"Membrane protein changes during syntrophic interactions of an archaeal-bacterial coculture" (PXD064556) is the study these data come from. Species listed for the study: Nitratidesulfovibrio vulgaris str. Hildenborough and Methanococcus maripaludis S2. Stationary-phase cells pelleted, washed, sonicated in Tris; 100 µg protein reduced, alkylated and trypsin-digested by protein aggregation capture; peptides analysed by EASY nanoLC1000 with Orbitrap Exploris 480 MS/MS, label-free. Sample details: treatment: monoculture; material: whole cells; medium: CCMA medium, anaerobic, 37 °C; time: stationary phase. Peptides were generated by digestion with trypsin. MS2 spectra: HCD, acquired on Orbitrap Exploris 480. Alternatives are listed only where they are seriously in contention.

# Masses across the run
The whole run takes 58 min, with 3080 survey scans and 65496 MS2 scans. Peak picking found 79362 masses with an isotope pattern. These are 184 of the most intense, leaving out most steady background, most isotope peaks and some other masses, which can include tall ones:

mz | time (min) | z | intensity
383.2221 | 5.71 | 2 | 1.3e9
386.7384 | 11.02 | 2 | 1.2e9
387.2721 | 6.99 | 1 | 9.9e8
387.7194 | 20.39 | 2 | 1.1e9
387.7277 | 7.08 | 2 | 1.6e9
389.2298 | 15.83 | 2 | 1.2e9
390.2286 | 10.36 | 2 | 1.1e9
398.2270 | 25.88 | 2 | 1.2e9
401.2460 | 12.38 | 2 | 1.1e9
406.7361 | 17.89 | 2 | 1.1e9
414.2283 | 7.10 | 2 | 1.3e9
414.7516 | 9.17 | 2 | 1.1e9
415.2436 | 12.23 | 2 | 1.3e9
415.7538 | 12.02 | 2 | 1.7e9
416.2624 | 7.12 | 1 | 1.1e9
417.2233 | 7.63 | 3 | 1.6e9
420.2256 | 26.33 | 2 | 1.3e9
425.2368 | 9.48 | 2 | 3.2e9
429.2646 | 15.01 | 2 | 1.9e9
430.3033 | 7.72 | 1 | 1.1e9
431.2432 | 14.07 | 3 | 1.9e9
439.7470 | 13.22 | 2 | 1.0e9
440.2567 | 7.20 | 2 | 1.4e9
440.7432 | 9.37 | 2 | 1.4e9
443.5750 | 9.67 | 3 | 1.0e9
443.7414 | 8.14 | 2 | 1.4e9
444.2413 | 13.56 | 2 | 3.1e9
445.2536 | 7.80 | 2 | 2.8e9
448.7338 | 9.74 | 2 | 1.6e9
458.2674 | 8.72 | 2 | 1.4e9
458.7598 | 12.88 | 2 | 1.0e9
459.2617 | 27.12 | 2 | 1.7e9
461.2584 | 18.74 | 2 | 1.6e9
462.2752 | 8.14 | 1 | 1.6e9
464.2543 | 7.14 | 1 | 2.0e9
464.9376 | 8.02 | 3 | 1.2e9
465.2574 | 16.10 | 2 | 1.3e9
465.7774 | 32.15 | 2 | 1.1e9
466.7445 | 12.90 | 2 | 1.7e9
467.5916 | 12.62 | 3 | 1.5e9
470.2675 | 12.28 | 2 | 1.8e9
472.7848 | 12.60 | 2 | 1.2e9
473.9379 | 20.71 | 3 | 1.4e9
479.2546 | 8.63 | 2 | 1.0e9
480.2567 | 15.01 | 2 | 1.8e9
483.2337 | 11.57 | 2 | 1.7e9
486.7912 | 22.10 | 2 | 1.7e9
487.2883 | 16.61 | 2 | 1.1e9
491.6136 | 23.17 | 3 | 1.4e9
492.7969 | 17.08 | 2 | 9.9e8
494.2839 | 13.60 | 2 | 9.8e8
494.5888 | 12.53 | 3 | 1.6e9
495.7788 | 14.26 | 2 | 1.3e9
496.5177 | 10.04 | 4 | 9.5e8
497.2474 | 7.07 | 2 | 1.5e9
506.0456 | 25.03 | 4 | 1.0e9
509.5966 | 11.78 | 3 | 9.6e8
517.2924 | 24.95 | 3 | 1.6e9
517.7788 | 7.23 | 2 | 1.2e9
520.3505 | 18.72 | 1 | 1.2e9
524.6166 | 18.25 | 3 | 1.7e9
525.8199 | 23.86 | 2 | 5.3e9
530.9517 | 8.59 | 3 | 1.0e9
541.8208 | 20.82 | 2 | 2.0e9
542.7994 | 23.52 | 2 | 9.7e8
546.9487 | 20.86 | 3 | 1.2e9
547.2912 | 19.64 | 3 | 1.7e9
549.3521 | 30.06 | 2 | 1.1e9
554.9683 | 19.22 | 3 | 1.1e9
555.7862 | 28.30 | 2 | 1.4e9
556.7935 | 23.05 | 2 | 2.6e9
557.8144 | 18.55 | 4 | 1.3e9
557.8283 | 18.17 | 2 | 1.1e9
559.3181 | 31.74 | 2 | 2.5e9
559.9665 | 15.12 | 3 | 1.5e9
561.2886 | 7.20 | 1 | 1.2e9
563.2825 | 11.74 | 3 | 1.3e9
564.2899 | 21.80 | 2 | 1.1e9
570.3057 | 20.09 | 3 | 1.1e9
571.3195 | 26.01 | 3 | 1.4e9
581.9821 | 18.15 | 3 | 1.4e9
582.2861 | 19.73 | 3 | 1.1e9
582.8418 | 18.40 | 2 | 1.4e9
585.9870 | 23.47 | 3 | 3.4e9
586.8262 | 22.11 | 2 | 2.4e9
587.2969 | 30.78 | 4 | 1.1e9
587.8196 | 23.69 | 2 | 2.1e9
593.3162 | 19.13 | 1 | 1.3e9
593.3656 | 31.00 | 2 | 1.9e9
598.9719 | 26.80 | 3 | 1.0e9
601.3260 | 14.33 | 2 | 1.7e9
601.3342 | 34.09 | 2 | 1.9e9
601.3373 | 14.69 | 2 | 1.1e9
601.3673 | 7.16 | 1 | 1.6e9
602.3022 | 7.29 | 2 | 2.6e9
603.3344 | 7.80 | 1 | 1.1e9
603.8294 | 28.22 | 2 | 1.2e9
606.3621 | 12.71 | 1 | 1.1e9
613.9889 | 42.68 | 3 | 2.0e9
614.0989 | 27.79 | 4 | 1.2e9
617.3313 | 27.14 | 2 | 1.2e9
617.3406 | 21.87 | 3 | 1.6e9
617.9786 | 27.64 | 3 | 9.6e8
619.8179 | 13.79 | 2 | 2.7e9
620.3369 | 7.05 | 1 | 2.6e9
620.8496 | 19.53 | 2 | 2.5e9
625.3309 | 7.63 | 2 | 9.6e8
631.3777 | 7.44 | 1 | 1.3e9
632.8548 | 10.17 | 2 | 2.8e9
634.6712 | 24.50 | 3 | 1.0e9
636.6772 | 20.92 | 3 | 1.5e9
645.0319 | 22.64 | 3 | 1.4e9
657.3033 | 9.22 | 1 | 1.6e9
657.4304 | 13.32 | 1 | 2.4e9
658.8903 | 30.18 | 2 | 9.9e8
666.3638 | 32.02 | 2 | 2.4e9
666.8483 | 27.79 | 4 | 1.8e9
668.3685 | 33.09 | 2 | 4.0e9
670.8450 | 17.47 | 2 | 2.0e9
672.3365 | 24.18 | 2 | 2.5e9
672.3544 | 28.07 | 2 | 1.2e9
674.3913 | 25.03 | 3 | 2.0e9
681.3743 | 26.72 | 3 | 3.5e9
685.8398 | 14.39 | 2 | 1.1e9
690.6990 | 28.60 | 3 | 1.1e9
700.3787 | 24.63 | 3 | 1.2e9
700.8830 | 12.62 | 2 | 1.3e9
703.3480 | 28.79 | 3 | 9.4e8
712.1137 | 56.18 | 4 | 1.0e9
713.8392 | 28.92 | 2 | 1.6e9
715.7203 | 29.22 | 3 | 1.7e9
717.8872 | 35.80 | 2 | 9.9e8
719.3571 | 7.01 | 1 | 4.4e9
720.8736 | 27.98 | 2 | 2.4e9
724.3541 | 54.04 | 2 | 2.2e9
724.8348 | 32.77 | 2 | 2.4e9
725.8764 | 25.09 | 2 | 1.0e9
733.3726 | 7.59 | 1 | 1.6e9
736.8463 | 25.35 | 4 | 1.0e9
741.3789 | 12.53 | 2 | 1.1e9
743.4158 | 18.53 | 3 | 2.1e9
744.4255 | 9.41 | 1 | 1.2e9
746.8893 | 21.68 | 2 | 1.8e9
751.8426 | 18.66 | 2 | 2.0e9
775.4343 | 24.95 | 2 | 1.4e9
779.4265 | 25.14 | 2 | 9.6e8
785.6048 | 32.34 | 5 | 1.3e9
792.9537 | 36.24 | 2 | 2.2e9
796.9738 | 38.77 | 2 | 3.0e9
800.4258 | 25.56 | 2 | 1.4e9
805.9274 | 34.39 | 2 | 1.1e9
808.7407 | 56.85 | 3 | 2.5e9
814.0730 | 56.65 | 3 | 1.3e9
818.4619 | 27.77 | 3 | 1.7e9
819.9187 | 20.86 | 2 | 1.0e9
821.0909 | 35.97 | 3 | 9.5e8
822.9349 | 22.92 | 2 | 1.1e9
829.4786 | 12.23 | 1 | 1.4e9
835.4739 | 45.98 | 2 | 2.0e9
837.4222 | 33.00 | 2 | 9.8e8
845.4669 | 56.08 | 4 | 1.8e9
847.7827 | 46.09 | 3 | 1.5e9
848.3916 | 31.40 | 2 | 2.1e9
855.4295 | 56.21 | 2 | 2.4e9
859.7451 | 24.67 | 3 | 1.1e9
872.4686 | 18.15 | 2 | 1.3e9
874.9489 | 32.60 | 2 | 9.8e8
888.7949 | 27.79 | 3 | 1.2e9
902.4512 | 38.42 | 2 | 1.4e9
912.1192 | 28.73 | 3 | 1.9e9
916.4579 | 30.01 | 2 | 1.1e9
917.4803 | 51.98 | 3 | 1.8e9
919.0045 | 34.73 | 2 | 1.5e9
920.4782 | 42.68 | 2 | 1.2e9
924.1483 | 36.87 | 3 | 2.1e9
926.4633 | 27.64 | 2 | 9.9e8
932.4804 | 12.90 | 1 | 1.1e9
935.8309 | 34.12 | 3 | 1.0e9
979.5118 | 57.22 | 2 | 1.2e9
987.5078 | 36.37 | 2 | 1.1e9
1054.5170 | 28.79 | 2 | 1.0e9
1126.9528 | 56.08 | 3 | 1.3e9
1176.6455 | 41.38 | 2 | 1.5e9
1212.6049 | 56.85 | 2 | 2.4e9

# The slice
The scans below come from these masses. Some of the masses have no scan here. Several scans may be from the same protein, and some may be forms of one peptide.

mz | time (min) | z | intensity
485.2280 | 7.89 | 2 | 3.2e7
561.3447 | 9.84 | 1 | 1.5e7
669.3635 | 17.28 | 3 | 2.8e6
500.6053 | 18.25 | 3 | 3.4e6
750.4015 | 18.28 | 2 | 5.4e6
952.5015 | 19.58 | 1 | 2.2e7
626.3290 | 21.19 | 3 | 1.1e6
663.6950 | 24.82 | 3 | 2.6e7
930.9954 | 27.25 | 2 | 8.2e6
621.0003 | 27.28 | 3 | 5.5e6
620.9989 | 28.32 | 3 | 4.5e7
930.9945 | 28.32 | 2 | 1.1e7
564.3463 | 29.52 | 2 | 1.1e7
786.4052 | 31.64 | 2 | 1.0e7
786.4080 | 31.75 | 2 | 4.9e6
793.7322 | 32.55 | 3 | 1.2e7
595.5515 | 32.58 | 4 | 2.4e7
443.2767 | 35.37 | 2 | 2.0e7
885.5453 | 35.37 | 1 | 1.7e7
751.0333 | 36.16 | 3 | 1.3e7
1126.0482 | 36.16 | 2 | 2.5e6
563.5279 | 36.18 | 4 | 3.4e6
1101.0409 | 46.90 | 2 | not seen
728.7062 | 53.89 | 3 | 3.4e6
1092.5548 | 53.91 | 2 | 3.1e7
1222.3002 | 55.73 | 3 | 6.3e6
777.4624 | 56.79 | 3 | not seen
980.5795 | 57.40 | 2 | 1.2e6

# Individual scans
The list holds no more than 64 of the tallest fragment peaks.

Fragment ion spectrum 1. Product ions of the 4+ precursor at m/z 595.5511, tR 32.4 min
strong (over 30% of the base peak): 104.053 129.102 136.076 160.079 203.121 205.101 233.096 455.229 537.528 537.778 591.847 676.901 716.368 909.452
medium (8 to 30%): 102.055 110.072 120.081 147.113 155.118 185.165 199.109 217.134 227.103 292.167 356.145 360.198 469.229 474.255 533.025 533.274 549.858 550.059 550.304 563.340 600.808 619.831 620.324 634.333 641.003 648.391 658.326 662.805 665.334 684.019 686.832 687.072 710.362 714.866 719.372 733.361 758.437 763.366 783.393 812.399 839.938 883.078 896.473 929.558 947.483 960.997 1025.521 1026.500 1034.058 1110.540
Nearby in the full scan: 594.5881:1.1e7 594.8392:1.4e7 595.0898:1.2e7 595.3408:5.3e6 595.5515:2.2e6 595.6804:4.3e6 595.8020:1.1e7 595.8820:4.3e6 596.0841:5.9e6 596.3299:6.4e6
What it could be:
* MTPEEILHIDYKPFDMSGKK [very strong]
Protein: inorganic diphosphatase (ppaC, Q6M0Q0)
Ions assigned: {"y1": 147.113, "y5": 550.304, "y6": 665.334, "y7": 812.399, "y8": 909.452, "y8²⁺": 455.229, "y10²⁺": 600.808, "y11²⁺": 658.326, "y12²⁺": 714.866, "y13²⁺": 783.393, "y14²⁺": 839.938, "y15²⁺": 896.473, "y16²⁺": 960.997, "y16³⁺": 641.003, "y17²⁺": 1025.521, "y17³⁺": 684.019, "y18³⁺": 716.368, "y18⁴⁺": 537.528, "b2": 233.096, "y1-H2O": 129.102, "y5-NH3": 533.274, "a2": 205.101, "TP internal": 199.109, "PE internal": 227.103, "YK internal": 292.167, "PEE internal": 356.145, "PEEI internal": 469.229, "PEEILH internal": 719.372, "imm. E": 102.055, "imm. M": 104.053, "imm. H": 110.072, "imm. F": 120.081, "imm. Y": 136.076, "y18⁴⁺ M+1": 537.778}

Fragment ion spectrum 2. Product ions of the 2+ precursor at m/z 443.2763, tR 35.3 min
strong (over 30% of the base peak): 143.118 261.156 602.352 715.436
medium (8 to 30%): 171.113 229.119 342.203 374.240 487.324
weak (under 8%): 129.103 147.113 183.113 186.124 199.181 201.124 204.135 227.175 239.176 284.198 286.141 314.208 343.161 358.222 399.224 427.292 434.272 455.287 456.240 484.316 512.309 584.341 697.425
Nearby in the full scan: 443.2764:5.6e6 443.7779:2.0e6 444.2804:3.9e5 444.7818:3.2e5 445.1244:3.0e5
What it could be:
* GILDIIGGK [very strong]
Protein: inorganic diphosphatase (ppaC, Q6M0Q0)
Ions assigned: {"y1": 147.113, "y2": 204.135, "y3": 261.156, "y4": 374.240, "y5": 487.324, "y6": 602.352, "y7": 715.436, "y7²⁺": 358.222, "b2": 171.113, "b3": 284.198, "b4": 399.224, "b5": 512.309, "y1-H2O": 129.103, "y2-H2O": 186.124, "y6-H2O": 584.341, "y7-H2O": 697.425, "a2": 143.118, "a5": 484.316, "prec-H2O²⁺": 434.272, "IL-CO internal": 199.181, "LD-CO internal": 201.124, "IL internal": 227.175, "LD internal": 229.119, "ILD internal": 342.203, "ILDI internal": 455.287}

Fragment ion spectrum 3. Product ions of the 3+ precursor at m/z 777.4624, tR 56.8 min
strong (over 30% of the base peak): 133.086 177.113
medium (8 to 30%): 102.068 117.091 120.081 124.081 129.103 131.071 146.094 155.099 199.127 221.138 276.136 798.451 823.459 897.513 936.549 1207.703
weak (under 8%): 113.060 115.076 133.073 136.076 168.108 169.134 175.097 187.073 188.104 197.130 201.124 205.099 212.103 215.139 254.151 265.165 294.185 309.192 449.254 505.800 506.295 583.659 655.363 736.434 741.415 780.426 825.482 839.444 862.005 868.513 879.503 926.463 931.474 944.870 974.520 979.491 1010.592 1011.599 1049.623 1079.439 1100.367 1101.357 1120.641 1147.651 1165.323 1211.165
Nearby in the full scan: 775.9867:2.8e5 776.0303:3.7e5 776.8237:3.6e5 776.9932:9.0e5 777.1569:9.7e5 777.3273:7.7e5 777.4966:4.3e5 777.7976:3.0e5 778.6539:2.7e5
What it could be:
* ELKADIAGVLLSAILSDTLLFK [very strong]
Protein: inorganic diphosphatase (ppaC, Q6M0Q0)
Ions assigned: {"y2": 294.185, "y6": 736.434, "y7": 823.459, "y8": 936.549, "y9": 1049.623, "y10": 1120.641, "y11": 1207.703, "b7": 741.415, "b8": 798.451, "b9": 897.513, "b9²⁺": 449.254, "b10": 1010.592, "b10²⁺": 505.800, "y1-H2O": 129.103, "b3-H2O²⁺": 177.113, "b8-H2O": 780.426, "b9-H2O": 879.503, "a2": 215.139, "imm. F": 120.081, "b10 M+1": 1011.599}

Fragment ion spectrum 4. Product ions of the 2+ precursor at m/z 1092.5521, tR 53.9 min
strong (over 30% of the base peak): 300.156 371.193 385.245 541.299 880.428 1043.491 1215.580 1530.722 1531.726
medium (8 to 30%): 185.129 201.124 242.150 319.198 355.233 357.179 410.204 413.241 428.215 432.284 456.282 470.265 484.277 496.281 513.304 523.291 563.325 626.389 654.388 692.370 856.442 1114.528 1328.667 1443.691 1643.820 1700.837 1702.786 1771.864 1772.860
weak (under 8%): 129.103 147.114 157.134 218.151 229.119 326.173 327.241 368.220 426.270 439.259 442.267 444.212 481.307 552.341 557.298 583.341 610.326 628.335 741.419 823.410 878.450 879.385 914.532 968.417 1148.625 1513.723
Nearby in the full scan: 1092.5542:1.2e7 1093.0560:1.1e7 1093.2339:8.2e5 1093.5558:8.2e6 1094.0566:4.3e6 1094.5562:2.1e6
What it could be:
* LADIAGISDITAYGMEMLTAK [very strong]
Protein: inorganic diphosphatase (ppaC, Q6M0Q0)
Ions assigned: {"y1": 147.114, "y2": 218.151, "y3": 319.198, "y4": 432.284, "y5": 563.325, "y6": 692.370, "y7": 823.410, "y8": 880.428, "y9": 1043.491, "y10": 1114.528, "y11": 1215.580, "y12": 1328.667, "y13": 1443.691, "y14": 1530.722, "y15": 1643.820, "y16": 1700.837, "y17": 1771.864, "b2": 185.129, "b3": 300.156, "b4": 413.241, "b5": 484.277, "b6": 541.299, "b7": 654.388, "b8": 741.419, "b9": 856.442, "y1-H2O": 129.103, "y2-NH3": 201.124, "b6-H2O": 523.291, "a2": 157.134, "a4": 385.245, "a5": 456.282, "a6": 513.304, "a7": 626.389, "DI internal": 229.119, "IAG internal": 242.150, "IAGI internal": 355.233, "DIAG internal": 357.179, "ADIA internal": 371.193, "y14 M+1": 1531.726, "y17 M+1": 1772.860}

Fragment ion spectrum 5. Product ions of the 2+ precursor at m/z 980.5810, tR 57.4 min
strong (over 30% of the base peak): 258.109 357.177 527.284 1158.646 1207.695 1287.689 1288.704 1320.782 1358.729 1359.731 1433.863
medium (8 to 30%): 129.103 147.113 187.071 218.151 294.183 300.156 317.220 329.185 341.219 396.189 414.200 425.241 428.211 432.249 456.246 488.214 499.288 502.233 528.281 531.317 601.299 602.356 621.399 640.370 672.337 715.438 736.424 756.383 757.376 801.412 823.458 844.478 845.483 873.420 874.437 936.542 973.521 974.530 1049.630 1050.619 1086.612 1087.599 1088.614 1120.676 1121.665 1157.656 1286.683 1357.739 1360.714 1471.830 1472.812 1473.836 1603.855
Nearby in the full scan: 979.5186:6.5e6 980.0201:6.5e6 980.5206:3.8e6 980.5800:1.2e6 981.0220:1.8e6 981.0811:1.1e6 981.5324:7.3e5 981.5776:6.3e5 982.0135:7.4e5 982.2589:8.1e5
Against scan 3, this peptide measures about 370.22 Da lighter. Recurring here: scan 3's y2, y6, y7, y8, y9 and y11. Shifted by that mass: scan 3's b9 to 527.284 (b6 here), b10 to 640.370 (b7 here).
What it could be:
* ADIAGVLLSAILSDTLLFK [very strong]
Protein: inorganic diphosphatase (ppaC, Q6M0Q0)
Ions assigned: {"y1": 147.113, "y2": 294.183, "y5": 621.399, "y6": 736.424, "y7": 823.458, "y8": 936.542, "y9": 1049.630, "y10": 1120.676, "y11": 1207.695, "y12": 1320.782, "y13": 1433.863, "b2": 187.071, "b3": 300.156, "b5": 428.211, "b6": 527.284, "b7": 640.370, "y1-H2O": 129.103, "a6": 499.288, "IAGV internal": 341.219}
Apparently also in the isolation window: DAAVMLAEALEEIAVDVAK, charge 2, m/z 979.51; its peaks: y2 218.151, b3 258.109, y3 317.220, b4 357.177, y4 432.249, y5 531.317, b6 601.299, y6 602.356, b7 672.337, y7 715.438, y8 844.478, y9 973.521, y10 1086.612, y12 1286.683

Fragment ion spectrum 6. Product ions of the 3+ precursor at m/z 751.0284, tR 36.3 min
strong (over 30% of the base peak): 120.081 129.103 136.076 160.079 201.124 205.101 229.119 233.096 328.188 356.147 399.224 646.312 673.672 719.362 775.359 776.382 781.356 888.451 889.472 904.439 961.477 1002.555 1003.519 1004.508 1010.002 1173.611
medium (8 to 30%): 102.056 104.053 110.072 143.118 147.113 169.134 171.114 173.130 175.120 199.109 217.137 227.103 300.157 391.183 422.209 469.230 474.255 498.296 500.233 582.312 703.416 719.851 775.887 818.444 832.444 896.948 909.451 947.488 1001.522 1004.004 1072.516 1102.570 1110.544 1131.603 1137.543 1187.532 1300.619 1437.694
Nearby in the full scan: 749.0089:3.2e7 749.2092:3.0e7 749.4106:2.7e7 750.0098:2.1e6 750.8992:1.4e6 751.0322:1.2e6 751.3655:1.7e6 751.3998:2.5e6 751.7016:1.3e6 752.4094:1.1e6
Compared with scan 1, the neutral mass is about 128.11 Da lighter. Shared peaks include scan 1's b2 and y1. Shifted by that mass, divided by the ion's charge: scan 1's y8 to 781.356 (y7 here), y8²⁺ to 391.183 (y7²⁺ here), y14²⁺ to 775.887 (y13²⁺ here), y16²⁺ to 896.948 (y15²⁺ here), y17²⁺ to 961.477 (y16²⁺ here).
What it could be:
* MTPEEILHIDYKPFDMSGK [strong]
Protein: inorganic diphosphatase (ppaC, Q6M0Q0)
Ions assigned: {"y1": 147.113, "y4": 422.209, "y7": 781.356, "y7²⁺": 391.183, "y8": 909.451, "y9": 1072.516, "y10": 1187.532, "y11": 1300.619, "y12": 1437.694, "y13²⁺": 775.887, "y14²⁺": 832.444, "y15²⁺": 896.948, "y16²⁺": 961.477, "y17²⁺": 1010.002, "y17³⁺": 673.672, "b2": 233.096, "y1-H2O": 129.103, "y15-NH3²⁺": 888.451, "a2": 205.101, "PEE internal": 356.147, "PEEI internal": 469.230, "PEEIL internal": 582.312, "imm. E": 102.056, "imm. M": 104.053, "imm. H": 110.072, "imm. F": 120.081, "imm. Y": 136.076, "y13²⁺ M+1": 776.382}
Apparently also in the isolation window: DLVAVVGEEALTER, charge 2, m/z 750.90; its peaks: y1 175.120, b2 229.119, b3 328.188, b4 399.224, b5 498.296, y8 904.439, y11 1173.611

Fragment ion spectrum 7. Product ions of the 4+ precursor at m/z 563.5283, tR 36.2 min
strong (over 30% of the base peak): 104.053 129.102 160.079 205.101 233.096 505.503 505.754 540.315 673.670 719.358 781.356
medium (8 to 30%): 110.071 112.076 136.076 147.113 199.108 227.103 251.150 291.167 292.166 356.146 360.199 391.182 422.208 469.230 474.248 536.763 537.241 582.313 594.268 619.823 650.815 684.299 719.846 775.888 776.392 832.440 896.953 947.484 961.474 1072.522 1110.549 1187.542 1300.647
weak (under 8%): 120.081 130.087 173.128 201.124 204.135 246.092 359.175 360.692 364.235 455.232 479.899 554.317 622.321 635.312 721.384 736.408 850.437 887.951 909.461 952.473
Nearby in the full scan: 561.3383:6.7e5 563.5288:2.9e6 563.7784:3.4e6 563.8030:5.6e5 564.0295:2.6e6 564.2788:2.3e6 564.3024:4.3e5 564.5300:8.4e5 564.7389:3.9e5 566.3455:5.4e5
Same neutral mass as scan 6, in a different charge state and at about the same time. Shared peaks include that scan's y8, y9, y10, y13²⁺, y14²⁺, y15²⁺, y16²⁺ and y17³⁺.
What it could be:
* MTPEEILHIDYKPFDMSGK [very strong]
Protein: inorganic diphosphatase (ppaC, Q6M0Q0)
Ions assigned: {"y1": 147.113, "y2": 204.135, "y3": 291.167, "y4": 422.208, "y5": 537.241, "y6": 684.299, "y7": 781.356, "y7²⁺": 391.182, "y8": 909.461, "y8²⁺": 455.232, "y9": 1072.522, "y9²⁺": 536.763, "y10": 1187.542, "y10²⁺": 594.268, "y11²⁺": 650.815, "y12³⁺": 479.899, "y13²⁺": 775.888, "y14²⁺": 832.440, "y15²⁺": 896.953, "y16²⁺": 961.474, "y17³⁺": 673.670, "y17⁴⁺": 505.503, "b2": 233.096, "y1-H2O": 129.102, "y1-NH3": 130.087, "y15-H2O²⁺": 887.951, "y16-H2O²⁺": 952.473, "a2": 205.101, "TP internal": 199.108, "PE internal": 227.103, "LH internal": 251.150, "YK internal": 292.166, "PEE internal": 356.146, "ILH internal": 364.235, "PEEI internal": 469.230, "PEEIL internal": 582.313, "imm. M": 104.053, "imm. H": 110.071, "imm. F": 120.081, "imm. Y": 136.076, "y17⁴⁺ M+1": 505.754, "y13²⁺ M+1": 776.392}

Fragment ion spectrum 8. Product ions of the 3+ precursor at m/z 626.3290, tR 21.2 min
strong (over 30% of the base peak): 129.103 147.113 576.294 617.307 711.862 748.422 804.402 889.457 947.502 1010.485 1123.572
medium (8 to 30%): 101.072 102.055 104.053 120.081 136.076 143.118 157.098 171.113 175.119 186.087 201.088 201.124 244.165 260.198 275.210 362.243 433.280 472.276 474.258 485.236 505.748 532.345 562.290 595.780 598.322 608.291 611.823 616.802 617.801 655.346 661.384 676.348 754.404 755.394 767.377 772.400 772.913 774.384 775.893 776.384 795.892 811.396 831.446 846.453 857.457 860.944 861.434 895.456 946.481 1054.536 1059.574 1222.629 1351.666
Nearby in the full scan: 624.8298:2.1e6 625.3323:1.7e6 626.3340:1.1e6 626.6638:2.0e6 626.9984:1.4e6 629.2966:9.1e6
What it could be:
* VGIGQAEVIDM[+15.9949]SEVASKK [very strong]
Protein: inorganic diphosphatase (ppaC, Q6M0Q0)
Ions assigned: {"y1": 147.113, "y2": 275.210, "y3": 362.243, "y4": 433.280, "y5": 532.345, "y6": 661.384, "y7": 748.422, "y8": 895.456, "y9": 1010.485, "y9²⁺": 505.748, "y10": 1123.572, "y10²⁺": 562.290, "y11": 1222.629, "y11²⁺": 611.823, "y12": 1351.666, "y12²⁺": 676.348, "y13²⁺": 711.862, "y14²⁺": 775.893, "y15²⁺": 804.402, "y16²⁺": 860.944, "y17²⁺": 889.457, "b2": 157.098, "b7": 655.346, "b8": 754.404, "y9-CH4SO": 946.481, "y10-CH4SO": 1059.574, "y14-NH3²⁺": 767.377, "y15-CH4SO²⁺": 772.400, "y15-NH3²⁺": 795.892, "y17-CH4SO²⁺": 857.457, "a2": 129.103, "GI-CO internal": 143.118, "GI internal": 171.113, "GQ internal": 186.087, "AE internal": 201.088, "imm. Q": 101.072, "imm. E": 102.055, "imm. M": 104.053}

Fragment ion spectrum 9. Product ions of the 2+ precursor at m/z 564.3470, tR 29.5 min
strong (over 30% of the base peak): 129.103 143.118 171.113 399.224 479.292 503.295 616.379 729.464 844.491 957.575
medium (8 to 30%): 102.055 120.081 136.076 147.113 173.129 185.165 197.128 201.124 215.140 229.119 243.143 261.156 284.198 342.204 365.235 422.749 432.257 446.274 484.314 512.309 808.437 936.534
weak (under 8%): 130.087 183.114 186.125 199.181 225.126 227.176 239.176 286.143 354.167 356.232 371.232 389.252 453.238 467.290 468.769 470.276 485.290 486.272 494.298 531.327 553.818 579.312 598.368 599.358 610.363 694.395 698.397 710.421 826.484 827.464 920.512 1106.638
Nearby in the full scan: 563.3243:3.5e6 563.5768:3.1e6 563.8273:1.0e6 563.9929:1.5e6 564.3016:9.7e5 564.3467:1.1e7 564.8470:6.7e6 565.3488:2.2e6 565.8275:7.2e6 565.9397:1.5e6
Compared with scan 2, the neutral mass is about 242.14 Da heavier. Shared peaks include that scan's b2, b3, b4, b5 and y1. Shifted by that mass: scan 2's y2 to 446.274 (y4 here), y3 to 503.295 (y5 here), y4 to 616.379 (y6 here), y5 to 729.464 (y7 here), y6 to 844.491 (y8 here).
What it could be:
* GILDIIGGKNK [very strong]
Protein: inorganic diphosphatase (ppaC, Q6M0Q0)
Ions assigned: {"y1": 147.113, "y2": 261.156, "y3": 389.252, "y4": 446.274, "y5": 503.295, "y6": 616.379, "y7": 729.464, "y7²⁺": 365.235, "y8": 844.491, "y8²⁺": 422.749, "y9": 957.575, "y9²⁺": 479.292, "b2": 171.113, "b3": 284.198, "b4": 399.224, "b5": 512.309, "y1-H2O": 129.103, "y1-NH3": 130.087, "y5-NH3": 486.272, "y6-NH3": 599.358, "y8-H2O": 826.484, "y8-NH3": 827.464, "b5-H2O": 494.298, "a2": 143.118, "a4": 371.232, "a5": 484.314, "GK internal": 186.125, "IL-CO internal": 199.181, "LD-CO internal": 201.124, "IL internal": 227.176, "LD internal": 229.119, "ILD internal": 342.204, "IGGK internal": 356.232}

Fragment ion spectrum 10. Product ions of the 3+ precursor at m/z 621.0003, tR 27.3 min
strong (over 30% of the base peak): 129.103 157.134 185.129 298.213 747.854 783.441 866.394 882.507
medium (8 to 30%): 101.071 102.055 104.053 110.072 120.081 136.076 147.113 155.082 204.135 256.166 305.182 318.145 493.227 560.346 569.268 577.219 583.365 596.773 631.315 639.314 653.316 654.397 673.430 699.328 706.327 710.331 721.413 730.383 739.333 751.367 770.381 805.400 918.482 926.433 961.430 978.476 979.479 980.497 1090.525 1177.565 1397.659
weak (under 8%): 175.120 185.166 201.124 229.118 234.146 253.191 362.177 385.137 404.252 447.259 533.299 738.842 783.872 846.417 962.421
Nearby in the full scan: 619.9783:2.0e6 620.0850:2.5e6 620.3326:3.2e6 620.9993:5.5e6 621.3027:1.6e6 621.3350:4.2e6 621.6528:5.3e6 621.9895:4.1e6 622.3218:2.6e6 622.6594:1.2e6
What it could be:
* KVGIGQAEVIDMSEVASK [very strong]
Protein: inorganic diphosphatase (ppaC, Q6M0Q0)
Ions assigned: {"y1": 147.113, "y2": 234.146, "y3": 305.182, "y4": 404.252, "y5": 533.299, "y7": 751.367, "y8": 866.394, "y9": 979.479, "b6": 583.365, "b7": 654.397, "b8": 783.441, "b9": 882.507, "y1-H2O": 129.103, "imm. Q": 101.071, "imm. E": 102.055, "imm. M": 104.053}

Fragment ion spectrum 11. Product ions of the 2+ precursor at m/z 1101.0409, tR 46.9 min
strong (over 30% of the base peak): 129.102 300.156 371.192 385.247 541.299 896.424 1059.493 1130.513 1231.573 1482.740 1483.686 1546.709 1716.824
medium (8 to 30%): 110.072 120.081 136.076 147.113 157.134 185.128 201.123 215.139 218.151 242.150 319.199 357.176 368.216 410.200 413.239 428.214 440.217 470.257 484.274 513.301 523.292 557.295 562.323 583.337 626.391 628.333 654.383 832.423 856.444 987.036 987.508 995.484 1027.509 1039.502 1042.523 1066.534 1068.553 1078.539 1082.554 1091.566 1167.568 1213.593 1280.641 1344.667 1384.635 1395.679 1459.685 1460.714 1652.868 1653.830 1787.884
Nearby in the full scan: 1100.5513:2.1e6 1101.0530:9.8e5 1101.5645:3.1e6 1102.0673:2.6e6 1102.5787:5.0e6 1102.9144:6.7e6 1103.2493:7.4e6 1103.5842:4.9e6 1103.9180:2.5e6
What it could be:
* LADIAGISDITAYGMEM[+15.9949]LTAK selected as M+1 [weak]
* LADIAGISDITAYGM[+15.9949]EMLTAK selected as M+1 [very weak]
Protein: inorganic diphosphatase (ppaC, Q6M0Q0)
Ions assigned for the leading candidate: {"y1": 147.113, "y2": 218.151, "y3": 319.199, "y8": 896.424, "y9": 1059.493, "y11": 1231.573, "y12": 1344.667, "y13": 1459.685, "y14": 1546.709, "y16": 1716.824, "b2": 185.128, "b3": 300.156, "b4": 413.239, "b5": 484.274, "b6": 541.299, "b7": 654.383, "b9": 856.444, "y1-H2O": 129.102, "y2-NH3": 201.123, "y8-CH4SO": 832.423, "y9-CH4SO": 995.484, "y10-CH4SO": 1066.534, "y11-CH4SO": 1167.568, "y13-CH4SO": 1395.679, "b6-H2O": 523.292, "a2": 157.134, "a4": 385.247, "a6": 513.301, "a7": 626.391, "prec-CH4SO²⁺": 1068.553, "IT internal": 215.139, "IAG internal": 242.150, "DIAG internal": 357.176, "ADIA internal": 371.192, "imm. Y": 136.076}

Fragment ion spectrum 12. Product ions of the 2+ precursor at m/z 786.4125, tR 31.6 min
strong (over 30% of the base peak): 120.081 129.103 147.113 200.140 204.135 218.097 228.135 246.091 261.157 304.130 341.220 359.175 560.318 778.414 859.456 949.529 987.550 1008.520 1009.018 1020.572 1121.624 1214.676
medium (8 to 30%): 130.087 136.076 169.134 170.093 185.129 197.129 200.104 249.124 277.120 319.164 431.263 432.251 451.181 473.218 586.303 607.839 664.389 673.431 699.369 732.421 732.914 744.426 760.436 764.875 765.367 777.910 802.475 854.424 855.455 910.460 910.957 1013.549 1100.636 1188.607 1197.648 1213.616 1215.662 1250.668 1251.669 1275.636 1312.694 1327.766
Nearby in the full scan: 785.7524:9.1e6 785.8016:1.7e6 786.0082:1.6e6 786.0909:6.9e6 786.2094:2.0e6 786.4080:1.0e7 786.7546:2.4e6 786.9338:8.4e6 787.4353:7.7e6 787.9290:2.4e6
What it could be:
* SSFETAFELKLDGK [strong]
Protein: inorganic diphosphatase (ppaC, Q6M0Q0)
Ions assigned: {"y1": 147.113, "y2": 204.135, "y3": 319.164, "y4": 432.251, "y6": 673.431, "y7": 802.475, "y8": 949.529, "y9": 1020.572, "y10": 1121.624, "y11": 1250.668, "y12²⁺": 699.369, "b4": 451.181, "y1-H2O": 129.103, "y1-NH3": 130.087, "b3-H2O": 304.130, "imm. F": 120.081, "y11 M+1": 1251.669}

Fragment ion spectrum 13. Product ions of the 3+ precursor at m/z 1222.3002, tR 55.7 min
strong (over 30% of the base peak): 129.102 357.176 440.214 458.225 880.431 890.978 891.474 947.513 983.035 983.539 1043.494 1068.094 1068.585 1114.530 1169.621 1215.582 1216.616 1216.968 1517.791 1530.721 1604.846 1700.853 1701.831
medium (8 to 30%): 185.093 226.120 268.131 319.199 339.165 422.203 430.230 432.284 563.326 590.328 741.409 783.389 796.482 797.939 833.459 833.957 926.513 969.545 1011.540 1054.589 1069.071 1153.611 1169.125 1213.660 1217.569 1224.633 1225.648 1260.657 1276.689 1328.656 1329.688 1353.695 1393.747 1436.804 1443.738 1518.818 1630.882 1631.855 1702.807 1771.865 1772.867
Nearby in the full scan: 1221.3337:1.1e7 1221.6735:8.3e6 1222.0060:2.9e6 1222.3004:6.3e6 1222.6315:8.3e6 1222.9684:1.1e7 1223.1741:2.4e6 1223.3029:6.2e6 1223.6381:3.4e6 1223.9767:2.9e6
Against scan 4, this peptide measures about 1480.79 Da heavier. Recurring here: scan 4's y5, y8, y9, y10, y11, y12, y14 and y17.
What it could be:
* SPTATPLDKELAEKLADIAGISDITAYGMEMLTAK [very strong]
Protein: inorganic diphosphatase (ppaC, Q6M0Q0)
Ions assigned: {"y3": 319.199, "y4": 432.284, "y5": 563.326, "y8": 880.431, "y9": 1043.494, "y10": 1114.530, "y11": 1215.582, "y12": 1328.656, "y14": 1530.721, "y17": 1771.865, "b2": 185.093, "b4": 357.176, "b5": 458.225, "b8": 783.389, "b11": 1153.611, "b13": 1353.695, "b14²⁺": 741.409, "b15²⁺": 797.939, "b16²⁺": 833.459, "b17²⁺": 890.978, "b18²⁺": 947.513, "b19²⁺": 983.035, "b20²⁺": 1011.540, "b21²⁺": 1068.094, "b23²⁺": 1169.125, "b24²⁺": 1225.648, "y1-H2O": 129.102, "b3-H2O": 268.131, "b4-H2O": 339.165, "b5-H2O": 440.214, "a5": 430.230, "prec-NH3³⁺": 1216.616, "b16²⁺ M+1": 833.957, "b17²⁺ M+1": 891.474, "b19²⁺ M+1": 983.539, "b23²⁺ M+1": 1169.621, "y17 M+1": 1772.867}

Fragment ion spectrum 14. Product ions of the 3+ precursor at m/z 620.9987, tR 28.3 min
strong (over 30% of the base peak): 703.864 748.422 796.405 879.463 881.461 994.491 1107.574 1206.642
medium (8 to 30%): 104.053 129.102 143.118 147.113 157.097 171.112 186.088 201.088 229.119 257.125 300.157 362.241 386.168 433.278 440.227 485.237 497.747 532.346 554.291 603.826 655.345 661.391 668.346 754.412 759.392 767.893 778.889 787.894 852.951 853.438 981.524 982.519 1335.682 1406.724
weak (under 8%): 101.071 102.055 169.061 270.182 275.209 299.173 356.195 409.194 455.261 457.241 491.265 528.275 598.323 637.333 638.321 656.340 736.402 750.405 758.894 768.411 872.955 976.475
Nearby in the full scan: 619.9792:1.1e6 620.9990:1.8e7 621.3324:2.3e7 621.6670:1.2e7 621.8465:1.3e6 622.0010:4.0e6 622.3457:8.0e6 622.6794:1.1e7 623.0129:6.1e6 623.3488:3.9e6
Against scan 8, the neutral mass is about 15.99 Da lighter. Recurring here: scan 8's b8, y1, y2, y3, y4, y5, y6 and y7. Shifted by that mass, divided by the ion's charge: that scan's y8 to 879.463, y9 to 994.491, y9²⁺ to 497.747, y10 to 1107.574, y10²⁺ to 554.291.
What it could be:
* VGIGQAEVIDMSEVASKK [very strong]
Protein: inorganic diphosphatase (ppaC, Q6M0Q0)
Ions assigned: {"y1": 147.113, "y2": 275.209, "y3": 362.241, "y4": 433.278, "y5": 532.346, "y6": 661.391, "y7": 748.422, "y8": 879.463, "y9": 994.491, "y9²⁺": 497.747, "y10": 1107.574, "y10²⁺": 554.291, "y11": 1206.642, "y11²⁺": 603.826, "y12": 1335.682, "y12²⁺": 668.346, "y13": 1406.724, "y13²⁺": 703.864, "y14²⁺": 767.893, "y15²⁺": 796.405, "y16²⁺": 852.951, "y17²⁺": 881.461, "b2": 157.097, "b3": 270.182, "b5": 455.261, "b7": 655.345, "b8": 754.412, "b10": 982.519, "y9-H2O": 976.475, "y14-H2O²⁺": 758.894, "y15-NH3²⁺": 787.894, "b7-H2O": 637.333, "b7-NH3": 638.321, "b8-H2O": 736.402, "a2": 129.102, "GI-CO internal": 143.118, "GI internal": 171.112, "GQ internal": 186.088, "AE internal": 201.088, "EV internal": 229.119, "GQA internal": 257.125, "IGQ internal": 299.173, "AEV internal": 300.157, "GIGQ internal": 356.195, "GQAE internal": 386.168, "imm. Q": 101.071, "imm. E": 102.055, "imm. M": 104.053, "y14-H2O²⁺ M+1": 759.392}

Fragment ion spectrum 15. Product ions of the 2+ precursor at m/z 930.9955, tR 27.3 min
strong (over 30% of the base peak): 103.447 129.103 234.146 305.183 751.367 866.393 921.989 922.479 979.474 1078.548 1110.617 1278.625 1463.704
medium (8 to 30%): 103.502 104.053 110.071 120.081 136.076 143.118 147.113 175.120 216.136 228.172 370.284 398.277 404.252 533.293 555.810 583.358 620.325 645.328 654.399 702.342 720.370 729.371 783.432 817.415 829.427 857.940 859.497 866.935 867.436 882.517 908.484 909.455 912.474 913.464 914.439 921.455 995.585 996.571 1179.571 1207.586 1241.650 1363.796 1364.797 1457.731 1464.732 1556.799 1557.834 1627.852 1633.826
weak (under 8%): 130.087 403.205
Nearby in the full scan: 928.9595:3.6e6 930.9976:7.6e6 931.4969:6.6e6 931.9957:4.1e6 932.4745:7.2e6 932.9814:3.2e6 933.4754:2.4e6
Same neutral mass as scan 10, at another charge and at about the same time. Recurring here: scan 10's y1, y2, y3, y4, y5, y7, y8 and y9.
What it could be:
* KVGIGQAEVIDMSEVASK [very strong]
Protein: inorganic diphosphatase (ppaC, Q6M0Q0)
Ions assigned: {"y1": 147.113, "y2": 234.146, "y3": 305.183, "y4": 404.252, "y5": 533.293, "y6": 620.325, "y7": 751.367, "y8": 866.393, "y9": 979.474, "y10": 1078.548, "y11": 1207.586, "y12": 1278.625, "y14": 1463.704, "y16": 1633.826, "y16²⁺": 817.415, "y17²⁺": 866.935, "b2": 228.172, "b4": 398.277, "b6": 583.358, "b7": 654.399, "b8": 783.432, "b9": 882.517, "b10": 995.585, "b11": 1110.617, "b11²⁺": 555.810, "b12": 1241.650, "b14": 1457.731, "b14²⁺": 729.371, "b15": 1556.799, "b16": 1627.852, "b17²⁺": 857.940, "y1-H2O": 129.103, "y1-NH3": 130.087, "y2-H2O": 216.136, "b14-H2O²⁺": 720.370, "a4": 370.284, "prec-H2O²⁺": 921.989, "prec-NH3²⁺": 922.479, "imm. M": 104.053, "y17²⁺ M+1": 867.436}

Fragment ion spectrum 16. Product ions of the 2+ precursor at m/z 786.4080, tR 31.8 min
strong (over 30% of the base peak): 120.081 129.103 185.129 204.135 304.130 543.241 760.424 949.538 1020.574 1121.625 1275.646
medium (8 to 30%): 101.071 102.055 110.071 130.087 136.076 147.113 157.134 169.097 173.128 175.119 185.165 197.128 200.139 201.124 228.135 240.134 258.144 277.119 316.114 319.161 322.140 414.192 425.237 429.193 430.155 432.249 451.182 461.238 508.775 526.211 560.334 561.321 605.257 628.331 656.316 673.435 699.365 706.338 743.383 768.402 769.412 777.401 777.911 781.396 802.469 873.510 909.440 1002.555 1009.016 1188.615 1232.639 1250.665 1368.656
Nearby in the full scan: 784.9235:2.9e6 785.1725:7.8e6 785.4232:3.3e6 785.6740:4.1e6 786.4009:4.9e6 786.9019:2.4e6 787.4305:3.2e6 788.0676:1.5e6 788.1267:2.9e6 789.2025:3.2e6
Same precursor as scan 12 and at about the same time. Recurring here: scan 12's y4, y6, y7, y8, y9, y10, y11 and y12²⁺.
What it could be:
* SSFETAFELKLDGK [very strong]
Protein: inorganic diphosphatase (ppaC, Q6M0Q0)
Ions assigned: {"y1": 147.113, "y2": 204.135, "y3": 319.161, "y4": 432.249, "y5": 560.334, "y6": 673.435, "y7": 802.469, "y8": 949.538, "y9": 1020.574, "y10": 1121.625, "y10²⁺": 561.321, "y11": 1250.665, "y12²⁺": 699.365, "b3": 322.140, "b4": 451.182, "b12": 1368.656, "y1-H2O": 129.103, "y1-NH3": 130.087, "y9-H2O": 1002.555, "y11-H2O": 1232.639, "b3-H2O": 304.130, "b6-H2O": 605.257, "prec-H2O²⁺": 777.401, "FE internal": 277.119, "AFEL internal": 461.238, "imm. E": 102.055, "imm. F": 120.081}

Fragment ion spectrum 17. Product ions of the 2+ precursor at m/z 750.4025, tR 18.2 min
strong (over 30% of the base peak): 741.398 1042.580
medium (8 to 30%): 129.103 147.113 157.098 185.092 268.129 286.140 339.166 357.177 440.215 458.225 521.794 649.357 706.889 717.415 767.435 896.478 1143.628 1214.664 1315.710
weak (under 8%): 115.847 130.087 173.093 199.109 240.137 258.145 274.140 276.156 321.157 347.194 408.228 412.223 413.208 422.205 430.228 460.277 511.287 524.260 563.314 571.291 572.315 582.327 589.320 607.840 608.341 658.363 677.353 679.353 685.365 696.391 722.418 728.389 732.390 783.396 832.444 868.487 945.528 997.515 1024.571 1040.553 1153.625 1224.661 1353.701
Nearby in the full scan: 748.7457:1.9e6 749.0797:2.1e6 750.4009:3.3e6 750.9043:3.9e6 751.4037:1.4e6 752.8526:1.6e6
Compared with scan 13, this peptide measures about 2165.09 Da lighter. The peaks in common include that scan's b2, b4, b5, b8, b11 and b13.
What it could be:
* SPTATPLDKELAEK [very strong]
Protein: inorganic diphosphatase (ppaC, Q6M0Q0)
Ions assigned: {"y1": 147.113, "y2": 276.156, "y3": 347.194, "y4": 460.277, "y5": 589.320, "y6": 717.415, "y7": 832.444, "y8": 945.528, "y9": 1042.580, "y9²⁺": 521.794, "y10": 1143.628, "y10²⁺": 572.315, "y11": 1214.664, "y11²⁺": 607.840, "y12": 1315.710, "y12²⁺": 658.363, "y13²⁺": 706.889, "b2": 185.092, "b3": 286.140, "b4": 357.177, "b5": 458.225, "b8": 783.396, "b11": 1153.625, "b12": 1224.661, "b13": 1353.701, "b13²⁺": 677.353, "y1-H2O": 129.103, "y1-NH3": 130.087, "y9-H2O": 1024.571, "y10-H2O²⁺": 563.314, "y12-H2O²⁺": 649.357, "b3-H2O": 268.129, "b4-H2O": 339.166, "b5-H2O": 440.215, "a2": 157.098, "a3": 258.145, "a5": 430.228, "prec-H2O²⁺": 741.398, "TA internal": 173.093, "PT internal": 199.109, "TAT internal": 274.140, "PLDKEL internal": 696.391, "y11²⁺ M+1": 608.341}

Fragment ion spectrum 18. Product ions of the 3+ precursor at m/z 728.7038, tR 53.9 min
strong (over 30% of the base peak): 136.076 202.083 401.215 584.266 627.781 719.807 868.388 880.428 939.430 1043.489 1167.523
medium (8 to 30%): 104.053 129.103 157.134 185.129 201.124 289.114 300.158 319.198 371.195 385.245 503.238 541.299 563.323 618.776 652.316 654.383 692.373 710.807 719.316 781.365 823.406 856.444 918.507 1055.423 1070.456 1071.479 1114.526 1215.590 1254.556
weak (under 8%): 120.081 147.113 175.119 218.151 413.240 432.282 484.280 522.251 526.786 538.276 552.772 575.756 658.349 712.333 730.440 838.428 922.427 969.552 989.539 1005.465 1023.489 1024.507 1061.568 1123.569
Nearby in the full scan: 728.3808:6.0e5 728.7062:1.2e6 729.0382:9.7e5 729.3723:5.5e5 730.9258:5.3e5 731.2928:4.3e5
Same neutral mass as scan 4, in a different charge state and at about the same time. Recurring here: that scan's y4, y5, y6, y7, y8, y9, y10 and y11.
What it could be:
* LADIAGISDITAYGMEMLTAK [very strong]
Protein: inorganic diphosphatase (ppaC, Q6M0Q0)
Ions assigned: {"y1": 147.113, "y2": 218.151, "y3": 319.198, "y4": 432.282, "y5": 563.323, "y6": 692.373, "y7": 823.406, "y8": 880.428, "y9": 1043.489, "y9²⁺": 522.251, "y10": 1114.526, "y11": 1215.590, "b2": 185.129, "b3": 300.158, "b4": 413.240, "b5": 484.280, "b6": 541.299, "b7": 654.383, "b9": 856.444, "y1-H2O": 129.103, "y2-NH3": 201.124, "b9-H2O": 838.428, "a2": 157.134, "a4": 385.245, "ADIA internal": 371.195, "imm. M": 104.053, "imm. Y": 136.076}

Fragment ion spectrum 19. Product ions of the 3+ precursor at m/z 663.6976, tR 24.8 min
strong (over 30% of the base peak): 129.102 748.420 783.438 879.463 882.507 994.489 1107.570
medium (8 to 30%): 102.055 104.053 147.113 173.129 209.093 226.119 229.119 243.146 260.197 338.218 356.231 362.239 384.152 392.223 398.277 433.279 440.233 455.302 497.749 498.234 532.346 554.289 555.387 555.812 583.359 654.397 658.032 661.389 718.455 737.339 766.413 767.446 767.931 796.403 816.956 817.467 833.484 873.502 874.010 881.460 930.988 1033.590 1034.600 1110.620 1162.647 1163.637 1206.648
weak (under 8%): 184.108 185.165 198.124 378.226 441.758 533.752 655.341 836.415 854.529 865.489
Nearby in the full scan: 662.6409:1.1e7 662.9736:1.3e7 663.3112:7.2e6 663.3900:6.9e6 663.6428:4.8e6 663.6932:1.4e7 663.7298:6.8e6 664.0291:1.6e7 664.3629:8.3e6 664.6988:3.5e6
Compared with scan 10, this peptide measures about 128.09 Da heavier. Recurring here: that scan's b6, b7, b8, b9 and y1. Moved by the same mass: scan 10's y2 to 362.239 (y3 here), y3 to 433.279 (y4 here), y4 to 532.346 (y5 here), y5 to 661.389 (y6 here), y7 to 879.463 (y8 here).
What it could be:
* KVGIGQAEVIDMSEVASKK [very strong]
Protein: inorganic diphosphatase (ppaC, Q6M0Q0)
Ions assigned: {"y1": 147.113, "y3": 362.239, "y4": 433.279, "y5": 532.346, "y6": 661.389, "y7": 748.420, "y8": 879.463, "y8²⁺": 440.233, "y9": 994.489, "y9²⁺": 497.749, "y10": 1107.570, "y10²⁺": 554.289, "y11": 1206.648, "y15²⁺": 796.403, "y17²⁺": 881.460, "y18²⁺": 930.988, "b4": 398.277, "b5": 455.302, "b6": 583.359, "b7": 654.397, "b8": 783.438, "b8²⁺": 392.223, "b9": 882.507, "b9²⁺": 441.758, "b11": 1110.620, "b11²⁺": 555.812, "y1-H2O": 129.102, "b8-NH3": 766.413, "b9-NH3": 865.489, "EV internal": 229.119, "imm. E": 102.055, "imm. M": 104.053}
Apparently also in the isolation window: NKLVSGKVESIDYPVVIK, charge 3, m/z 663.39; its peaks: b2 243.146, y2 260.197, b3 356.231, y5 555.387, y6 718.455, y7 833.484, y9 1033.590

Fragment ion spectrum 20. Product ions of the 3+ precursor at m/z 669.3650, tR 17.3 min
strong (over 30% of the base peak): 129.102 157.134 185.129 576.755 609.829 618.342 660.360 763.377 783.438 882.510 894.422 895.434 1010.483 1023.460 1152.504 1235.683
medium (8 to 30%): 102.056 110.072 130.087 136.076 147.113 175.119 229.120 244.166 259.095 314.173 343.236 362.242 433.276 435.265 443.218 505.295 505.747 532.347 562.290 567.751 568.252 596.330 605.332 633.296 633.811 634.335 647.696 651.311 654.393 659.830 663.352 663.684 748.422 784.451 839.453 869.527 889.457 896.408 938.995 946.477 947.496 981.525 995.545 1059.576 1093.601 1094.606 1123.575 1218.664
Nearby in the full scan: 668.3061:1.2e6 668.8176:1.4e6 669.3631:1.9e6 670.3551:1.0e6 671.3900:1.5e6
What it could be:
* KVGIGQAEVIDM[+15.9949]SEVASKK selected as M+1 [very strong]
Protein: inorganic diphosphatase (ppaC, Q6M0Q0)
Ions assigned: {"y1": 147.113, "y3": 362.242, "y4": 433.276, "y5": 532.347, "y7": 748.422, "y9": 1010.483, "y9²⁺": 505.747, "y10": 1123.575, "y10²⁺": 562.290, "y17²⁺": 889.457, "y18²⁺": 938.995, "b7": 654.393, "b8": 783.438, "b9": 882.510, "y1-H2O": 129.102, "y1-NH3": 130.087, "y10-CH4SO": 1059.576, "b11-NH3": 1093.601, "prec-CH4SO³⁺": 647.696, "prec-NH3³⁺": 663.352, "imm. E": 102.056, "prec-NH3³⁺ M+1": 663.684, "b11-NH3 M+1": 1094.606}

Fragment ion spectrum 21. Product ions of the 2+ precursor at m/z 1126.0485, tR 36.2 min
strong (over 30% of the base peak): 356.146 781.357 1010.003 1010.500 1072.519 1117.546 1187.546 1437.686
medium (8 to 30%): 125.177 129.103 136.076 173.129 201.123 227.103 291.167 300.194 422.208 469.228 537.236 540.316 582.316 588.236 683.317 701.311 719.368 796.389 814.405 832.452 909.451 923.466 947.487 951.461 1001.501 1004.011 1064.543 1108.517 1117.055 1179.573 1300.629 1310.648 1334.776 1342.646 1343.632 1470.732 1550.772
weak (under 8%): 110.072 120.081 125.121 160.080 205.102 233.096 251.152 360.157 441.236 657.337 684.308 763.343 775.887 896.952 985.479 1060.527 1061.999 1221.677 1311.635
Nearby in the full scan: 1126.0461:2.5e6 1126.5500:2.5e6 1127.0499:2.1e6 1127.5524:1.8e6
Same neutral mass as scan 7, at another charge and at about the same time. The peaks in common include that scan's y5, y6, y7, y8, y9, y10, y13²⁺ and y15²⁺.
What it could be:
* MTPEEILHIDYKPFDMSGK [very strong]
Protein: inorganic diphosphatase (ppaC, Q6M0Q0)
Ions assigned: {"y3": 291.167, "y4": 422.208, "y5": 537.236, "y6": 684.308, "y7": 781.357, "y8": 909.451, "y9": 1072.519, "y10": 1187.546, "y11": 1300.629, "y12": 1437.686, "y13": 1550.772, "y13²⁺": 775.887, "y15²⁺": 896.952, "y17²⁺": 1010.003, "y18²⁺": 1060.527, "b2": 233.096, "b5": 588.236, "b7": 814.405, "b8": 951.461, "b9": 1064.543, "b10": 1179.573, "b11": 1342.646, "b12": 1470.732, "y1-H2O": 129.103, "y7-H2O": 763.343, "b6-H2O": 683.317, "b7-H2O": 796.389, "a2": 205.102, "a8": 923.466, "PE internal": 227.103, "LH internal": 251.152, "PEE internal": 356.146, "PFD internal": 360.157, "PEEI internal": 469.228, "PEEIL internal": 582.316, "imm. H": 110.072, "imm. F": 120.081, "imm. Y": 136.076, "y17²⁺ M+1": 1010.500}

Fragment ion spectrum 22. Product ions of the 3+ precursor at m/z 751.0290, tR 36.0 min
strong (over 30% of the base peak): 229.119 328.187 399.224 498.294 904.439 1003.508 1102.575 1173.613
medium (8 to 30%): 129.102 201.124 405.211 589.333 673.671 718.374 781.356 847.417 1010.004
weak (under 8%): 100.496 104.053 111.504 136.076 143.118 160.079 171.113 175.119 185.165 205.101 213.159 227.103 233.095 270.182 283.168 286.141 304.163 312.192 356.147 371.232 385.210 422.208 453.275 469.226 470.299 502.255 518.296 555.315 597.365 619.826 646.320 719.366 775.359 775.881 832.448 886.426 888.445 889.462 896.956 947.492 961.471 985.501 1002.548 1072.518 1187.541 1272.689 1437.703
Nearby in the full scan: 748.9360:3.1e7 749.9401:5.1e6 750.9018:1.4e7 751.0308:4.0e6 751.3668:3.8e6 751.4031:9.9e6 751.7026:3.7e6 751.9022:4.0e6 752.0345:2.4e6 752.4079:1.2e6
Same precursor as scan 6 and at about the same time. Recurring here: that scan's y9, y10, y12, y13²⁺, y15²⁺, y16²⁺, y17²⁺ and y17³⁺.
What it could be:
* MTPEEILHIDYKPFDMSGK [strong]
Protein: inorganic diphosphatase (ppaC, Q6M0Q0)
Ions assigned: {"y4": 422.208, "y7": 781.356, "y9": 1072.518, "y10": 1187.541, "y12": 1437.703, "y13²⁺": 775.881, "y15²⁺": 896.956, "y16²⁺": 961.471, "y17²⁺": 1010.004, "y17³⁺": 673.671, "b2": 233.095, "y1-H2O": 129.102, "y15-NH3²⁺": 888.445, "a2": 205.101, "imm. M": 104.053, "imm. Y": 136.076}
Apparently also in the isolation window: DLVAVVGEEALTER, charge 2, m/z 750.90; its peaks: y1 175.119, b2 229.119, y2 304.163, b3 328.187, b4 399.224, y3 405.211, b5 498.294, y4 518.296, y5 589.333, b6 597.365, y6 718.374, y7 847.417, y8 904.439, y9 1003.508, y10 1102.575, y11 1173.613, y12 1272.689

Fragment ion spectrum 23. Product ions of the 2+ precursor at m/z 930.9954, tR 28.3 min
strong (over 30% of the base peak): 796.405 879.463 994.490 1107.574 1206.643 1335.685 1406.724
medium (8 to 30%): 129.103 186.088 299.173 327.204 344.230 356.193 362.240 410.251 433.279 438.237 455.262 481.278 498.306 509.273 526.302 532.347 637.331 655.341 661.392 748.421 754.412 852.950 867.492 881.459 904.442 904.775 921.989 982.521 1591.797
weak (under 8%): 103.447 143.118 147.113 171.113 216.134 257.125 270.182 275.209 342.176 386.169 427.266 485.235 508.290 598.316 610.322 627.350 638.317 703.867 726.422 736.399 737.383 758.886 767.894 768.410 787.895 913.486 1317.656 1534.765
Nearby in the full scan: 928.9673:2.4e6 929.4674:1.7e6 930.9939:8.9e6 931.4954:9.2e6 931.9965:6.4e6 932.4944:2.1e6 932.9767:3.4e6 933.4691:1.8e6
The same neutral mass as scan 14, at another charge and at about the same time. The peaks in common include that scan's y11, y12, y13, y13²⁺, y14²⁺, y15²⁺, y16²⁺ and y17²⁺.
What it could be:
* VGIGQAEVIDMSEVASKK [very strong]
Protein: inorganic diphosphatase (ppaC, Q6M0Q0)
Ions assigned: {"y1": 147.113, "y2": 275.209, "y3": 362.240, "y4": 433.279, "y5": 532.347, "y6": 661.392, "y7": 748.421, "y8": 879.463, "y9": 994.490, "y10": 1107.574, "y11": 1206.643, "y12": 1335.685, "y13": 1406.724, "y13²⁺": 703.867, "y14²⁺": 767.894, "y15": 1591.797, "y15²⁺": 796.405, "y16²⁺": 852.950, "y17²⁺": 881.459, "b3": 270.182, "b4": 327.204, "b5": 455.262, "b6": 526.302, "b7": 655.341, "b8": 754.412, "b9": 867.492, "b10": 982.521, "y3-H2O": 344.230, "y14-H2O²⁺": 758.886, "y15-NH3²⁺": 787.895, "b5-NH3": 438.237, "b6-H2O": 508.290, "b6-NH3": 509.273, "b7-H2O": 637.331, "b7-NH3": 638.317, "b8-H2O": 736.399, "b8-NH3": 737.383, "a2": 129.103, "a5": 427.266, "a6": 498.306, "a7": 627.350, "prec-H2O²⁺": 921.989, "GI-CO internal": 143.118, "GI internal": 171.113, "GQ internal": 186.088, "SK internal": 216.134, "GQA internal": 257.125, "IGQ internal": 299.173, "GIGQ internal": 356.193, "GQAE internal": 386.169}

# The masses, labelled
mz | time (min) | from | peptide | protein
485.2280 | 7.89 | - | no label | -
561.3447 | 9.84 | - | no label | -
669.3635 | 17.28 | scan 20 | KVGIGQAEVIDM[+15.9949]SEVASKK selected as M+1 | ppaC
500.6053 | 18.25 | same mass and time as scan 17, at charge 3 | SPTATPLDKELAEK | ppaC
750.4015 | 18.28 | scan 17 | SPTATPLDKELAEK | ppaC
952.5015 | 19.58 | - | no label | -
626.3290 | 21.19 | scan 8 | VGIGQAEVIDM[+15.9949]SEVASKK | ppaC
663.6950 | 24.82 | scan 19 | KVGIGQAEVIDMSEVASKK | ppaC
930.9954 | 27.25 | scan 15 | KVGIGQAEVIDMSEVASK | ppaC
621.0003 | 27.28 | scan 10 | KVGIGQAEVIDMSEVASK | ppaC
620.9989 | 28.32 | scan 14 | VGIGQAEVIDMSEVASKK | ppaC
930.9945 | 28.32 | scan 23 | VGIGQAEVIDMSEVASKK | ppaC
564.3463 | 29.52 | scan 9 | GILDIIGGKNK | ppaC
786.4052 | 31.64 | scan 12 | SSFETAFELKLDGK | ppaC
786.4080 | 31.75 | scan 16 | SSFETAFELKLDGK | ppaC
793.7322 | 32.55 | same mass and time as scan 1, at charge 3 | MTPEEILHIDYKPFDMSGKK | ppaC
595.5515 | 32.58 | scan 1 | MTPEEILHIDYKPFDMSGKK | ppaC
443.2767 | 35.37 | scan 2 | GILDIIGGK | ppaC
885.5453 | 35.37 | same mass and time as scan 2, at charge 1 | GILDIIGGK | ppaC
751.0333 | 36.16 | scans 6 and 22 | MTPEEILHIDYKPFDMSGK | ppaC
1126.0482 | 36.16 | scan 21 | MTPEEILHIDYKPFDMSGK | ppaC
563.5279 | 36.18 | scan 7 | MTPEEILHIDYKPFDMSGK | ppaC
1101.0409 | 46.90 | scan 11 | LADIAGISDITAYGMEM[+15.9949]LTAK selected as M+1 (site uncertain) | ppaC
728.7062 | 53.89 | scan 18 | LADIAGISDITAYGMEMLTAK | ppaC
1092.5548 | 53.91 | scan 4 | LADIAGISDITAYGMEMLTAK | ppaC
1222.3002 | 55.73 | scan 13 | SPTATPLDKELAEKLADIAGISDITAYGMEMLTAK | ppaC
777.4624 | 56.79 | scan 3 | ELKADIAGVLLSAILSDTLLFK | ppaC
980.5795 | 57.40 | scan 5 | ADIAGVLLSAILSDTLLFK | ppaC

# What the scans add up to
- Scans 1, 2, 3, 4, 5, 6, 7, 8, 9, 10, 11, 12, 13, 14, 15, 16, 17, 18, 19, 20, 21, 22 and 23: 13 peptides of inorganic diphosphatase (ppaC, Q6M0Q0). These scans cover residues 120-187, 193-230 and 270-283 of its 307 residues.